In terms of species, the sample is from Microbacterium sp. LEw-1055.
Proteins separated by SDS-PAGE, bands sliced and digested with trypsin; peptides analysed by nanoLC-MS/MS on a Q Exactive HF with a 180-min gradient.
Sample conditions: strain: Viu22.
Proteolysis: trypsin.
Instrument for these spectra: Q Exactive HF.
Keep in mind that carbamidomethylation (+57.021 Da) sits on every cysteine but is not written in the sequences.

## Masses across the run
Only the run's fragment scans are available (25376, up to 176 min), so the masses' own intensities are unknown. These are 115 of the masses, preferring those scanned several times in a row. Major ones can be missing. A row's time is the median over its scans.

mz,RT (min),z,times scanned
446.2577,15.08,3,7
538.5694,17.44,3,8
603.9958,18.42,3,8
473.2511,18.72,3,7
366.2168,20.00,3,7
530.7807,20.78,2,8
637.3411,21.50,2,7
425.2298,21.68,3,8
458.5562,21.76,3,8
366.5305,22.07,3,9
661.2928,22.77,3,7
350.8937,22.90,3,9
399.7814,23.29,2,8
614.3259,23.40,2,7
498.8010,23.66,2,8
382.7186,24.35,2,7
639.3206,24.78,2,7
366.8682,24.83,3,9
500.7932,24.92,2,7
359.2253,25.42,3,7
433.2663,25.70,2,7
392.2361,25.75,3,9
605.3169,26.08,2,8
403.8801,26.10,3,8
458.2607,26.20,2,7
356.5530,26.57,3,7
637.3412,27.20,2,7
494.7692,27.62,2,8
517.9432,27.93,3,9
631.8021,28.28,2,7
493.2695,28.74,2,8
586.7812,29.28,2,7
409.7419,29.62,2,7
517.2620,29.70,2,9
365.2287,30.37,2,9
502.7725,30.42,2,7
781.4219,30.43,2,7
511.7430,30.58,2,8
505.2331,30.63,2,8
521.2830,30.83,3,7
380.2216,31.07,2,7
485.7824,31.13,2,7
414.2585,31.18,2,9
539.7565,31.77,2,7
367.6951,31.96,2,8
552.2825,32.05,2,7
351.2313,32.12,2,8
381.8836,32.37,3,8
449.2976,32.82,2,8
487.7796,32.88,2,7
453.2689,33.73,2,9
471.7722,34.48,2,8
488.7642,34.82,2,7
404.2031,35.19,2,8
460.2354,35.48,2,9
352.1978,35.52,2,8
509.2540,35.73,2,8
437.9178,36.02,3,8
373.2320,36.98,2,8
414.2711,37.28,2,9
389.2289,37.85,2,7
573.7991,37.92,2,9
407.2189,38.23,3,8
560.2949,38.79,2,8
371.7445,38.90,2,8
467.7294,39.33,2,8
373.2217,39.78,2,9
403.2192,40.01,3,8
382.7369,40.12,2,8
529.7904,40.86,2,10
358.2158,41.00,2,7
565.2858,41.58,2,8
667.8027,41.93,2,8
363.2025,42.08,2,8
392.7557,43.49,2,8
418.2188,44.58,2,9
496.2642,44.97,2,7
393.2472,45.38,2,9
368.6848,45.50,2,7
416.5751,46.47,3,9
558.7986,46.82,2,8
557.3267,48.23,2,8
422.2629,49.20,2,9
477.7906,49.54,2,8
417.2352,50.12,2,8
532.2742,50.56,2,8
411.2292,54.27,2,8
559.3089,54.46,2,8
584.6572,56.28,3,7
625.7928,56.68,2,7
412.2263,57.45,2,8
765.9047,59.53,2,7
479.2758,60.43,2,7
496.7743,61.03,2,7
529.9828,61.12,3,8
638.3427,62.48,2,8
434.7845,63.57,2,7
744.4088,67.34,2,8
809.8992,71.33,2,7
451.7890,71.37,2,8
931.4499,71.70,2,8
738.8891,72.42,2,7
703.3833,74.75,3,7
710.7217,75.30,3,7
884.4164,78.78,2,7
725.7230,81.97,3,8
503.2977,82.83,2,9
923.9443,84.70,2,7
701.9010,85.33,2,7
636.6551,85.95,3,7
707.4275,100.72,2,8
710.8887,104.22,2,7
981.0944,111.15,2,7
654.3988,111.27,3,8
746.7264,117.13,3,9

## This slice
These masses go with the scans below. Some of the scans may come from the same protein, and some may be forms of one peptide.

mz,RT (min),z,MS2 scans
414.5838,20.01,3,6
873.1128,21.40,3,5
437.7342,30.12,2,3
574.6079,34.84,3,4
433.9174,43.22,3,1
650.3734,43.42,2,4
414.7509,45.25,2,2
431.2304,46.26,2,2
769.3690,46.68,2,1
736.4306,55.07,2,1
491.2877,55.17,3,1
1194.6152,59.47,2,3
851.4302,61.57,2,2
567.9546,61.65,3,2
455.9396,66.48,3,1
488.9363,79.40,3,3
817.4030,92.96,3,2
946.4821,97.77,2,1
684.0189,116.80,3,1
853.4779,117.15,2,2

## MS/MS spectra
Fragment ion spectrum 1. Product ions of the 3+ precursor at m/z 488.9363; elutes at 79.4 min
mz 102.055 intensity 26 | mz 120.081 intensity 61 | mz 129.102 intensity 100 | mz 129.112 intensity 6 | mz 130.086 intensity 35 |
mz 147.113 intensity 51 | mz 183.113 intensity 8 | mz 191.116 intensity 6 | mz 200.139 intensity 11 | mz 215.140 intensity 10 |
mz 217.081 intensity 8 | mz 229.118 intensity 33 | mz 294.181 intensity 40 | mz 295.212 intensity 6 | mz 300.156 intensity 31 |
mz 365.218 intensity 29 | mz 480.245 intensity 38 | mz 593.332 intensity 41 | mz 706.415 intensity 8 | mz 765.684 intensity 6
Peptide candidates: {"AKLTTDELLDAFK": 0.80, "AKLSTEELLDAFK": 0.10}
Another sequence also explains some of the peaks.
Ions assigned for the first candidate:
mz,ion
147.11,y1
294.18,y2
365.22,y3
183.11,y3^2
480.25,y4
593.33,y5
706.42,y6
200.14,b2
129.10,y1-H2O
130.09,y1-NH3
295.21,b3-H2O
215.14,internal LT
217.08,internal TD
229.12,internal LD
300.16,internal LDA
102.06,immonium E
120.08,immonium F

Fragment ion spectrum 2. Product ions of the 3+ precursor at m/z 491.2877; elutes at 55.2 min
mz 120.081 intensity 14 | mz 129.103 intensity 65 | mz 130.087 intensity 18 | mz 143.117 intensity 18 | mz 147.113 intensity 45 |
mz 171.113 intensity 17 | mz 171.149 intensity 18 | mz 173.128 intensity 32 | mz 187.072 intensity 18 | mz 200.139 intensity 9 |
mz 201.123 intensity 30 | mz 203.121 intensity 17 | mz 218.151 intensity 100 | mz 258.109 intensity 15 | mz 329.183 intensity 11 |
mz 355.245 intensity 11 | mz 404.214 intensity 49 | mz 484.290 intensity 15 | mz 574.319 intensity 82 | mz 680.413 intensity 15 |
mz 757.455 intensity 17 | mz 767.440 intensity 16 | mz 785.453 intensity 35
Peptide candidates: {"VVRELTSLGLGEAK": 0.99}
Ions assigned:
mz,ion
147.11,y1
218.15,y2
404.21,y4
574.32,y6
355.25,b3
484.29,b4
785.45,b7
129.10,y1-H2O
130.09,y1-NH3
200.14,y2-H2O
201.12,y2-NH3
329.18,y3-H2O
680.41,b6-H2O
767.44,b7-H2O
171.15,a2
757.46,a7
143.12,internal LG-CO
171.11,internal LG
187.07,internal GE
258.11,internal GEA

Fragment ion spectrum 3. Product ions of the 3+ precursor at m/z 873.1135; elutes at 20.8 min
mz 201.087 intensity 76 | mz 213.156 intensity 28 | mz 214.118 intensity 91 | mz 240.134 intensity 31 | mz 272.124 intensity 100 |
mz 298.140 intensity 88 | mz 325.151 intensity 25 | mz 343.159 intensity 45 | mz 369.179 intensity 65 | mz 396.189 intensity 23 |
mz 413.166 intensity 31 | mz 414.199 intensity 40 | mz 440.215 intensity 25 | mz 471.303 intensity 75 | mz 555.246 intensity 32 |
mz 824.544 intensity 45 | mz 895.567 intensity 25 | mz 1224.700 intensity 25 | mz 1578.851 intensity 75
Peptide candidates: {"AAAEAAPAEDAAPAADEAEAPKKPARK": 0.90}
Ions assigned:
mz,ion
471.30,y4
824.54,y7
895.57,y8
1224.70,y11
1578.85,y15
214.12,b3
343.16,b4
414.20,b5
325.15,b4-H2O
396.19,b5-H2O
201.09,internal AE
240.13,internal AAP
272.12,internal AAE
298.14,internal PAE
413.17,internal PAED

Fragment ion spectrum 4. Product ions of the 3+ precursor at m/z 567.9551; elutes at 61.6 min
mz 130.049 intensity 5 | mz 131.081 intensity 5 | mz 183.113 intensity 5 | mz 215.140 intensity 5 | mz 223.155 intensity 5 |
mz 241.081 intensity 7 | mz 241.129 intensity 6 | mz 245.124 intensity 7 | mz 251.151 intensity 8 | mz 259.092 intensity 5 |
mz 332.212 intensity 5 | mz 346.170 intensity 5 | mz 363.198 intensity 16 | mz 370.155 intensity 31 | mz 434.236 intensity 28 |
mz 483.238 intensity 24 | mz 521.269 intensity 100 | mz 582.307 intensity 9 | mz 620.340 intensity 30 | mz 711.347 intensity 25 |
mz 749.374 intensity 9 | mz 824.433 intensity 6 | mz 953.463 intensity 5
Peptide candidates: {"TMHLVELEEVSATRS": 0.99}
Ions assigned:
mz,ion
363.20,y3
434.24,y4
521.27,y5
620.34,y6
749.37,y7
370.16,b3
483.24,b4
582.31,b5
711.35,b6
824.43,b7
245.12,y2-NH3
346.17,y3-NH3
223.16,internal HL-CO
241.08,internal EE-H2O
251.15,internal HL
259.09,internal EE

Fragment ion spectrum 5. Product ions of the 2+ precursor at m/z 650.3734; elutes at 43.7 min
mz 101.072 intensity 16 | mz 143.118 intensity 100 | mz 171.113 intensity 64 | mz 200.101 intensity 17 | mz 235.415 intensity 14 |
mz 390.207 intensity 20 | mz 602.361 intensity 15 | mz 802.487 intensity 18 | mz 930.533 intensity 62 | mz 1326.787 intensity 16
Peptide candidates: {"AVAQGATVLVGGTR": 0.90}
Ions assigned:
mz,ion
390.21,y4
602.36,y6
802.49,y8
930.53,y10
171.11,b2
143.12,a2
200.10,internal AQ
101.07,immonium Q

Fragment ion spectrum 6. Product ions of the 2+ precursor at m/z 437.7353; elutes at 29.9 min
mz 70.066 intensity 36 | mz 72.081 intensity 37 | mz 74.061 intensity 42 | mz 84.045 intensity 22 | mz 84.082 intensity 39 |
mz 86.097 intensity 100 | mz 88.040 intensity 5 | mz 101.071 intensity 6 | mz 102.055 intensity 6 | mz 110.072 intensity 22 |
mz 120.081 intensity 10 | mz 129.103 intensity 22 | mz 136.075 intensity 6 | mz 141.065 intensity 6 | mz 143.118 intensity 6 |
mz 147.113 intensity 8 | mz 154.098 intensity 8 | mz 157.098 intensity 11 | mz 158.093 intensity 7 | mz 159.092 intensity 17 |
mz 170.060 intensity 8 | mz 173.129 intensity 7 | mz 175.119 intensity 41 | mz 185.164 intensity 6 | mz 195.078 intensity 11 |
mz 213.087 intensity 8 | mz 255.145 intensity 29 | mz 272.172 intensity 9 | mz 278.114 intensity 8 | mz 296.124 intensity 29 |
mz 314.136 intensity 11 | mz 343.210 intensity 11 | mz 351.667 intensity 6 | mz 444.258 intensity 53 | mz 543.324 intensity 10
Peptide candidates: {"[Acetyl]-STTVTAPR": 0.99}
Ions assigned:
mz,ion
175.12,y1
272.17,y2
343.21,y3
444.26,y4
543.32,y5
158.09,y1-NH3
255.15,y2-NH3
213.09,b2-H2O
314.14,b3-H2O
102.06,a1
70.07,immonium P
72.08,immonium V
74.06,immonium T

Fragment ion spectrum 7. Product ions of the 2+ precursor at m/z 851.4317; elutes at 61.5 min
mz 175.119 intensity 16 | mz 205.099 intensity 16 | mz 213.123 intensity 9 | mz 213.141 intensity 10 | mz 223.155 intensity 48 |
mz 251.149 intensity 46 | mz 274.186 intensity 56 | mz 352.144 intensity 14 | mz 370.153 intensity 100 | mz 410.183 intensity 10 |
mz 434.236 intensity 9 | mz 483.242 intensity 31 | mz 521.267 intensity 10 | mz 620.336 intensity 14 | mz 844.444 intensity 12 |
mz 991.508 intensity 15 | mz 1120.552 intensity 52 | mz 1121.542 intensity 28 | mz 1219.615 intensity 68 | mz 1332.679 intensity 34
Same neutral mass as scan 4, in a different charge state and at about the same time. The peaks in common include scan 4's b3, b4, y4, y5 and y6.
Peptide candidates: {"TMHLVELEEVSATRS": 0.99}
Ions assigned:
mz,ion
434.24,y4
521.27,y5
620.34,y6
991.51,y9
1120.55,y10
1219.62,y11
1332.68,y12
370.15,b3
483.24,b4
352.14,b3-H2O
205.10,a2
223.16,internal HL-CO
251.15,internal HL

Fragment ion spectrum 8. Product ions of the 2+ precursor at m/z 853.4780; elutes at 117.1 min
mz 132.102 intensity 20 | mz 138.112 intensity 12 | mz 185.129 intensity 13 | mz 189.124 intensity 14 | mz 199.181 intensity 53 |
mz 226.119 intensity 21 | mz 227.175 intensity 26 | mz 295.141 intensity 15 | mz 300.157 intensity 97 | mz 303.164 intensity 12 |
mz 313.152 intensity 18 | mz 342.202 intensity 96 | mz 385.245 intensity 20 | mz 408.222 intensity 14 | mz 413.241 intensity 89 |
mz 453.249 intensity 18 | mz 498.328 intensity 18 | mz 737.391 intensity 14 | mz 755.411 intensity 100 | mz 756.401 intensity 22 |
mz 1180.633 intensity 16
Peptide candidates: {"LLDAIPGASIPLGGGAGGGL": 0.90}
Ions assigned:
mz,ion
132.10,y1
189.12,y2
303.16,y4
755.41,y10
1180.63,y15
227.18,b2
342.20,b3
413.24,b4
199.18,a2
385.25,a4
185.13,internal AI
226.12,internal PGA
300.16,internal LDA
313.15,internal PGAS
453.25,internal PLGGGA

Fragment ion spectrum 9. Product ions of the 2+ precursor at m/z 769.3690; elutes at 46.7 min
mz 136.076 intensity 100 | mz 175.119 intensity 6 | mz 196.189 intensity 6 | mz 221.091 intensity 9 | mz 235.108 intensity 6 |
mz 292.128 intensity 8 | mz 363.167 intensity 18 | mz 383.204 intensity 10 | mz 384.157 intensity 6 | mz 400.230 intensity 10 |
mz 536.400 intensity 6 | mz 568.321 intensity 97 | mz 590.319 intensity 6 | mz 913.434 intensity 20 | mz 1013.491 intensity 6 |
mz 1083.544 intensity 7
Peptide candidates: {"YGYAAVTEDPAPGAR": 0.99}
Ions assigned:
mz,ion
175.12,y1
400.23,y4
568.32,y6
913.43,y9
1083.54,y11
221.09,b2
384.16,b3
383.20,y4-NH3
235.11,internal YA
292.13,internal GYA
363.17,internal GYAA
136.08,immonium Y

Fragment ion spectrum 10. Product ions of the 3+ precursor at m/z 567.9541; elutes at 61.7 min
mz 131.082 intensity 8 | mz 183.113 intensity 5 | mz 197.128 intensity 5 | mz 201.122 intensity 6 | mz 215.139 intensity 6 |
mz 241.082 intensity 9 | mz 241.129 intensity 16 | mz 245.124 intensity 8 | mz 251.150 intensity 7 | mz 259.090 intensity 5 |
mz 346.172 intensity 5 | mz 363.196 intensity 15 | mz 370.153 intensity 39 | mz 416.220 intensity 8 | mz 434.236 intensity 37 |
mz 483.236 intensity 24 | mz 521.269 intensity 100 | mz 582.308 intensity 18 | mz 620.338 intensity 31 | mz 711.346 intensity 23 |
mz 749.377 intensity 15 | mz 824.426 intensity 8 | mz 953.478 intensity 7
The same precursor as scan 4 and at about the same time. The peaks in common include scan 4's b5, b6, b7, y3, y4, y5, y6 and y7.
Peptide candidates: {"TMHLVELEEVSATRS": 0.99}
Ions assigned:
mz,ion
363.20,y3
434.24,y4
521.27,y5
620.34,y6
749.38,y7
370.15,b3
483.24,b4
582.31,b5
711.35,b6
824.43,b7
953.48,b8
245.12,y2-NH3
346.17,y3-NH3
416.22,y4-H2O
241.08,internal EE-H2O
251.15,internal HL
259.09,internal EE

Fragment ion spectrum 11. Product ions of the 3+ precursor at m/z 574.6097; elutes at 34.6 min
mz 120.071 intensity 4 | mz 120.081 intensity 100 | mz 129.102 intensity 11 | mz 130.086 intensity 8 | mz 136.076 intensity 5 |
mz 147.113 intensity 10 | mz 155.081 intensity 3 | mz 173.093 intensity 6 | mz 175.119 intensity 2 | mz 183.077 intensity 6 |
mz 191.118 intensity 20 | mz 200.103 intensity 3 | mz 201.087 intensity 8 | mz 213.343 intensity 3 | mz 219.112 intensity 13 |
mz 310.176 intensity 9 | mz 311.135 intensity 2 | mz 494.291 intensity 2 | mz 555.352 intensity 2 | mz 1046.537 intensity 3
Peptide candidates: {"FAEAQETADQHAIYK": 0.90}
Ions assigned:
mz,ion
147.11,y1
310.18,y2
494.29,y4
1046.54,y9
219.11,b2
129.10,y1-H2O
130.09,y1-NH3
191.12,a2
155.08,internal TA-H2O
173.09,internal TA
183.08,internal AE-H2O
200.10,internal AQ
201.09,internal AE
120.08,immonium F
136.08,immonium Y

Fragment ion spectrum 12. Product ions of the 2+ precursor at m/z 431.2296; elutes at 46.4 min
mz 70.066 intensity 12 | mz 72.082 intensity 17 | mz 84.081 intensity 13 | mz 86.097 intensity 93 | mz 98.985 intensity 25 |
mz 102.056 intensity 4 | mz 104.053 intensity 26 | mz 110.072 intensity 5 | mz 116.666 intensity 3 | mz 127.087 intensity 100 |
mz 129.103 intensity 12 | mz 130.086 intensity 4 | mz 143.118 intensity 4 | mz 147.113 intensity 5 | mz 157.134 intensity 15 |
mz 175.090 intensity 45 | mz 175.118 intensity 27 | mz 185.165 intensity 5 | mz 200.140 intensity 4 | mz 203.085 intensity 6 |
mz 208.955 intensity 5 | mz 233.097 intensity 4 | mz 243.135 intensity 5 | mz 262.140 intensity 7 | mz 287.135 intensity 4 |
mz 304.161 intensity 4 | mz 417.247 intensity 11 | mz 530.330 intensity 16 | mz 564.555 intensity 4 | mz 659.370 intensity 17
Peptide candidates: {"AMELLER": 0.99}
Ions assigned:
mz,ion
175.12,y1
304.16,y2
417.25,y3
530.33,y4
659.37,y5
203.09,b2
287.14,y2-NH3
175.09,a2
243.14,internal EL
86.10,immonium L/I
102.06,immonium E
104.05,immonium M

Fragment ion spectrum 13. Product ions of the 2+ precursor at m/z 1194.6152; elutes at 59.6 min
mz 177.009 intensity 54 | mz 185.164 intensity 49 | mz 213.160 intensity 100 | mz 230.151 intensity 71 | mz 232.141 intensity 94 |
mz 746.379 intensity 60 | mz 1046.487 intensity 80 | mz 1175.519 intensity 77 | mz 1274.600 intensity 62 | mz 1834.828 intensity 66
Peptide candidates: {"VIITKDETTIVEGAGDSGQIEGR": 0.90}
Ions assigned:
mz,ion
232.14,y2
746.38,y7
1046.49,y11
1175.52,y12
1274.60,y13
213.16,b2
185.16,a2
230.15,internal TK

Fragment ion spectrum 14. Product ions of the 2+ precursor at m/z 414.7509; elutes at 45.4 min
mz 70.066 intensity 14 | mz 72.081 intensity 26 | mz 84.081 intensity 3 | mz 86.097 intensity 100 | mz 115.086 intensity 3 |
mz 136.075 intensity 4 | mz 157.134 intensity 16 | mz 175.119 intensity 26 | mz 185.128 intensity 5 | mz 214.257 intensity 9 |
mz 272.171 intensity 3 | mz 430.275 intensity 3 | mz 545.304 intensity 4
Peptide candidates: {"ALVDAALR": 0.99}
Ions assigned:
mz,ion
175.12,y1
430.28,y4
545.30,y5
185.13,b2
157.13,a2
72.08,immonium V
86.10,immonium L/I

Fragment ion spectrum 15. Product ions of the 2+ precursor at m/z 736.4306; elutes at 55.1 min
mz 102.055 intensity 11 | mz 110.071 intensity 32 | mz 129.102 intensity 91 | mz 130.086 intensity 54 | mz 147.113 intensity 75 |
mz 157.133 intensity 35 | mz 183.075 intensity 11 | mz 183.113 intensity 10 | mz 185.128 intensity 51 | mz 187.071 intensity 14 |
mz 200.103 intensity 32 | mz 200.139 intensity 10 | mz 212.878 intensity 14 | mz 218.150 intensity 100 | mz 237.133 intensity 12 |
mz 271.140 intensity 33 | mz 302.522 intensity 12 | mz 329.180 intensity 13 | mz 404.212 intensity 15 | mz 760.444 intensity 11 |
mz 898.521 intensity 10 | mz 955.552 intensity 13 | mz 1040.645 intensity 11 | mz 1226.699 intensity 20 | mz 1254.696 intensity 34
The same neutral mass as scan 2, at another charge and at about the same time. The peaks in common include scan 2's y1, y2 and y4.
Peptide candidates: {"VVRELTSLGLGEAK": 0.90}
Ions assigned:
mz,ion
147.11,y1
218.15,y2
404.21,y4
898.52,b8
955.55,b9
1254.70,b12
129.10,y1-H2O
130.09,y1-NH3
200.14,y2-H2O
329.18,y3-H2O
1226.70,a12
187.07,internal GE
102.06,immonium E

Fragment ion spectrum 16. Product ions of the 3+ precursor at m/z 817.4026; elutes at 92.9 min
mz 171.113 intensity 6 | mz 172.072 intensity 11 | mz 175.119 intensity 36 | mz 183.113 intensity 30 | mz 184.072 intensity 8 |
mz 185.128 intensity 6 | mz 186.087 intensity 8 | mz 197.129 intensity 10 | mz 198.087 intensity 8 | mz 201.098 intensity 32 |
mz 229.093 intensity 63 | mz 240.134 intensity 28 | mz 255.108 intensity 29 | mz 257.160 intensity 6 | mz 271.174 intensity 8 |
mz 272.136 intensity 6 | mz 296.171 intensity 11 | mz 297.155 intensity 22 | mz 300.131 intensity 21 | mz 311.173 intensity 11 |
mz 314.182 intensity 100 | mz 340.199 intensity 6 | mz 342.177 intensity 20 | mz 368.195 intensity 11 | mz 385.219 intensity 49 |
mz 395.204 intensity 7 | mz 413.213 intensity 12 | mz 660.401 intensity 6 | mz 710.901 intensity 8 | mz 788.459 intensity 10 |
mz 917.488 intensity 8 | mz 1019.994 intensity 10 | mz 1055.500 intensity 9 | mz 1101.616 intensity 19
Peptide candidates: {"GGGGLAGQSDDDYRALEQSLTALR": 0.90}
Ions assigned:
mz,ion
175.12,y1
660.40,y6
788.46,y7
917.49,y8
1101.62,y10
710.90,y12^2
172.07,b3
229.09,b4
342.18,b5
413.21,b6
271.17,y2-NH3
395.20,b6-H2O
201.10,a4
314.18,a5
385.22,a6

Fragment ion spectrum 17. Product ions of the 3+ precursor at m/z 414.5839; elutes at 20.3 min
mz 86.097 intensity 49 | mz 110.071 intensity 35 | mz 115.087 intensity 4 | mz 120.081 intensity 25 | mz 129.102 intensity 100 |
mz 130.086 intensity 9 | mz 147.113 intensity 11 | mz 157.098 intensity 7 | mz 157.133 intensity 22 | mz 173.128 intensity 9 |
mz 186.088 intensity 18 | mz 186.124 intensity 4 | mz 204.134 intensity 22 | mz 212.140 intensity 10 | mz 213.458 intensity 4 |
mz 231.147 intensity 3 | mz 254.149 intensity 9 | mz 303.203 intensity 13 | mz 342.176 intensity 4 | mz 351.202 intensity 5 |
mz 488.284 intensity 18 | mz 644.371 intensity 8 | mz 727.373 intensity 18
Peptide candidates: {"KKPPFGVGQVGK": 0.99}
Ions assigned:
mz,ion
147.11,y1
204.13,y2
303.20,y3
488.28,y5
644.37,y7
129.10,b2^2
130.09,y1-NH3
186.12,y2-H2O
157.10,internal GV
186.09,internal GQ
342.18,internal GVGQ
120.08,immonium F

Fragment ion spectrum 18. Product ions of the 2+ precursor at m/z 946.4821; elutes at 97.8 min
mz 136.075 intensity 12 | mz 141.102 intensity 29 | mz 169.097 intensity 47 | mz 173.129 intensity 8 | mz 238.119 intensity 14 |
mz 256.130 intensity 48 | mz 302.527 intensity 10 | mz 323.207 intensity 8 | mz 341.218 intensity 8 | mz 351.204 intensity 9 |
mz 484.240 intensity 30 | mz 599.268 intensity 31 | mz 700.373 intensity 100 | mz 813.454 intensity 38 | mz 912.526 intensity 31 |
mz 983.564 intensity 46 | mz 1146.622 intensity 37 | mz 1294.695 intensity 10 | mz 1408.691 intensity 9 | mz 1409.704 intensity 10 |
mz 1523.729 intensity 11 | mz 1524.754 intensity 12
Peptide candidates: {"PASLDDFYAVIPAGGVGSR": 0.99}
Ions assigned:
mz,ion
700.37,y8
813.45,y9
912.53,y10
983.56,y11
1146.62,y12
1523.73,y15
169.10,b2
256.13,b3
484.24,b5
599.27,b6
238.12,b3-H2O
351.20,b4-H2O
141.10,a2
136.08,immonium Y

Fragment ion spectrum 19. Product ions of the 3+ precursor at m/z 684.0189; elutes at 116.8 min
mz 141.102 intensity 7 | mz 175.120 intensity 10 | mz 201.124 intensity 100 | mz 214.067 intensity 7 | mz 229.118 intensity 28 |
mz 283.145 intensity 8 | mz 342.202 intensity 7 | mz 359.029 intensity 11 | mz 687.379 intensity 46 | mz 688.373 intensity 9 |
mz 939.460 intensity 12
Peptide candidates: {"DILAYFFQIHDPSTLNR": 0.90}
Ions assigned:
mz,ion
175.12,y1
687.38,y6
939.46,y8
229.12,b2
342.20,b3
201.12,a2

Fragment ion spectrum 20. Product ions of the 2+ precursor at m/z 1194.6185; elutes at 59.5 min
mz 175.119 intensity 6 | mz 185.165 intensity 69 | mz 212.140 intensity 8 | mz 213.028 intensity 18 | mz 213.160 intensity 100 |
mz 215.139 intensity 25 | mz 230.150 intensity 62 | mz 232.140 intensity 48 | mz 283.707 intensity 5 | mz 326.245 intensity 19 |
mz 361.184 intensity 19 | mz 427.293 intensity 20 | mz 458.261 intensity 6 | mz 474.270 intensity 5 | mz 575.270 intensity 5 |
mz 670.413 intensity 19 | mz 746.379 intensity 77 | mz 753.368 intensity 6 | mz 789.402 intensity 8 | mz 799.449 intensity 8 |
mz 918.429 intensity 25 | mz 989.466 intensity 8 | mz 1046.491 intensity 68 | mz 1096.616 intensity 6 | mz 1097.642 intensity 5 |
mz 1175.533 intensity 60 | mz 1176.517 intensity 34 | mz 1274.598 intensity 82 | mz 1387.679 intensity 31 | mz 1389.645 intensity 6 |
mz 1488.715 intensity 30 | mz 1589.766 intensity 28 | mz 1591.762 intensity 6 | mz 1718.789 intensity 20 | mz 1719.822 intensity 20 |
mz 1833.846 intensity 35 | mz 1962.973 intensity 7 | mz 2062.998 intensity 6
The same precursor as scan 13 and at about the same time. The peaks in common include scan 13's b2, y2, y7, y11, y12 and y13.
Peptide candidates: {"VIITKDETTIVEGAGDSGQIEGR": 0.99}
Ions assigned:
mz,ion
175.12,y1
232.14,y2
361.18,y3
474.27,y4
746.38,y7
918.43,y9
989.47,y10
1046.49,y11
1175.53,y12
1274.60,y13
1387.68,y14
1488.72,y15
1589.77,y16
1833.85,y18
2063.00,y20
213.16,b2
326.25,b3
427.29,b4
670.41,b6
799.45,b7
1096.62,b10-H2O
185.17,a2
212.14,internal TK-H2O
215.14,internal IT
230.15,internal TK
458.26,internal ITKD

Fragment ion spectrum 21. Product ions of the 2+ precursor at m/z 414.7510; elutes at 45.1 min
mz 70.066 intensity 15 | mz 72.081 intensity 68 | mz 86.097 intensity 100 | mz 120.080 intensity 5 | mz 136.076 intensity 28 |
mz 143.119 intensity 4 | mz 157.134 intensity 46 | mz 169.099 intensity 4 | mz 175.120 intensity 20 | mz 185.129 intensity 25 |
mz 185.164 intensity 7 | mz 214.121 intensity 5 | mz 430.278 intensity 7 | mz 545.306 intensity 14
Same precursor as scan 14 and at about the same time. The peaks in common include scan 14's b2, y1, y4 and y5.
Peptide candidates: {"ALVDAALR": 0.98}
Ions assigned:
mz,ion
175.12,y1
430.28,y4
545.31,y5
185.13,b2
157.13,a2
72.08,immonium V
86.10,immonium L/I

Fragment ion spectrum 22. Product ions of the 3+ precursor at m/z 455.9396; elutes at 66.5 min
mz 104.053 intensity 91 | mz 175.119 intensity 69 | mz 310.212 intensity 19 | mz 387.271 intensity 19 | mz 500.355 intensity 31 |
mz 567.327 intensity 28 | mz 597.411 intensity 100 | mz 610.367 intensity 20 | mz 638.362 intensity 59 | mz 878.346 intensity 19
Peptide candidates: {"ERIPAAMPLVLR": 0.99}
Ions assigned:
mz,ion
175.12,y1
387.27,y3
500.36,y4
597.41,y5
567.33,b5
638.36,b6
610.37,y11-NH3^2
310.21,internal PLV
104.05,immonium M

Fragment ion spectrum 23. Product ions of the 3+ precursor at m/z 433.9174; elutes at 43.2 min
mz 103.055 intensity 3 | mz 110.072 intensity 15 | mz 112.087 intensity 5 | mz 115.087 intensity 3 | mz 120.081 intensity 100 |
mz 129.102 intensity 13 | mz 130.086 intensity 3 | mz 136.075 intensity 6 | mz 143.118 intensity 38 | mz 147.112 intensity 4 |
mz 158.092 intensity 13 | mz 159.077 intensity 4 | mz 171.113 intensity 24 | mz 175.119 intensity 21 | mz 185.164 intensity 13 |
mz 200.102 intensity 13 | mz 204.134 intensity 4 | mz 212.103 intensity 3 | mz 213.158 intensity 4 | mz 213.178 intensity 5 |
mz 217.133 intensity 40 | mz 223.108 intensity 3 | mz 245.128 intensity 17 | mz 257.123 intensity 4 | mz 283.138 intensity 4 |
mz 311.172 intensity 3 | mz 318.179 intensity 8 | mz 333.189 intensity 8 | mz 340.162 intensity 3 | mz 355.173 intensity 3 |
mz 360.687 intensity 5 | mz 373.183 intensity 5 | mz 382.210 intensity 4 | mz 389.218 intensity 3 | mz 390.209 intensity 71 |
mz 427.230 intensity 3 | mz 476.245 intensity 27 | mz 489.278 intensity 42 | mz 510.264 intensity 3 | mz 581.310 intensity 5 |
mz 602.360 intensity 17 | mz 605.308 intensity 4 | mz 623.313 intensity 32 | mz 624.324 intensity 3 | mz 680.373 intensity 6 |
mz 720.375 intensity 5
Same neutral mass as scan 5, in a different charge state and at about the same time. Recurring here: scan 5's b2, y4 and y6.
Peptide candidates: {"AVAQGATVLVGGTR": 0.99}
Ions assigned:
mz,ion
175.12,y1
333.19,y3
390.21,y4
489.28,y5
602.36,y6
171.11,b2
427.23,b5
158.09,y1-NH3
373.18,y4-NH3
581.31,b7-H2O
680.37,b8-H2O
143.12,a2
159.08,internal GT
185.16,internal VL-CO
200.10,internal AQ
213.16,internal VL
257.12,internal AQG
112.09,immonium R-NH3

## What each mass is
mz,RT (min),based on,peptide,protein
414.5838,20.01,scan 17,KKPPFGVGQVGK,-
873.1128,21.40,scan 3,AAAEAAPAEDAAPAADEAEAPKKPARK,-
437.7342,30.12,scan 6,[Acetyl]-STTVTAPR,-
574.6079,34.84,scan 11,FAEAQETADQHAIYK,-
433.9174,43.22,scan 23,AVAQGATVLVGGTR,-
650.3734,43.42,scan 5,AVAQGATVLVGGTR,-
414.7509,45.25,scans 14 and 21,ALVDAALR,-
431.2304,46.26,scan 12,AMELLER,-
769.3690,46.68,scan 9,YGYAAVTEDPAPGAR,-
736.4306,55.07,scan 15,VVRELTSLGLGEAK,rplL
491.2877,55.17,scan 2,VVRELTSLGLGEAK,rplL
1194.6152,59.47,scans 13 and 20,VIITKDETTIVEGAGDSGQIEGR,-
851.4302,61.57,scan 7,TMHLVELEEVSATRS,-
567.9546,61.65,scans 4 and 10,TMHLVELEEVSATRS,-
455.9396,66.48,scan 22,ERIPAAMPLVLR,-
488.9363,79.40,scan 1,AKLTTDELLDAFK (uncertain),-
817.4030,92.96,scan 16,GGGGLAGQSDDDYRALEQSLTALR,-
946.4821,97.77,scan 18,PASLDDFYAVIPAGGVGSR,-
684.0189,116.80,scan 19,DILAYFFQIHDPSTLNR,-
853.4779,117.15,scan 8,LLDAIPGASIPLGGGAGGGL,-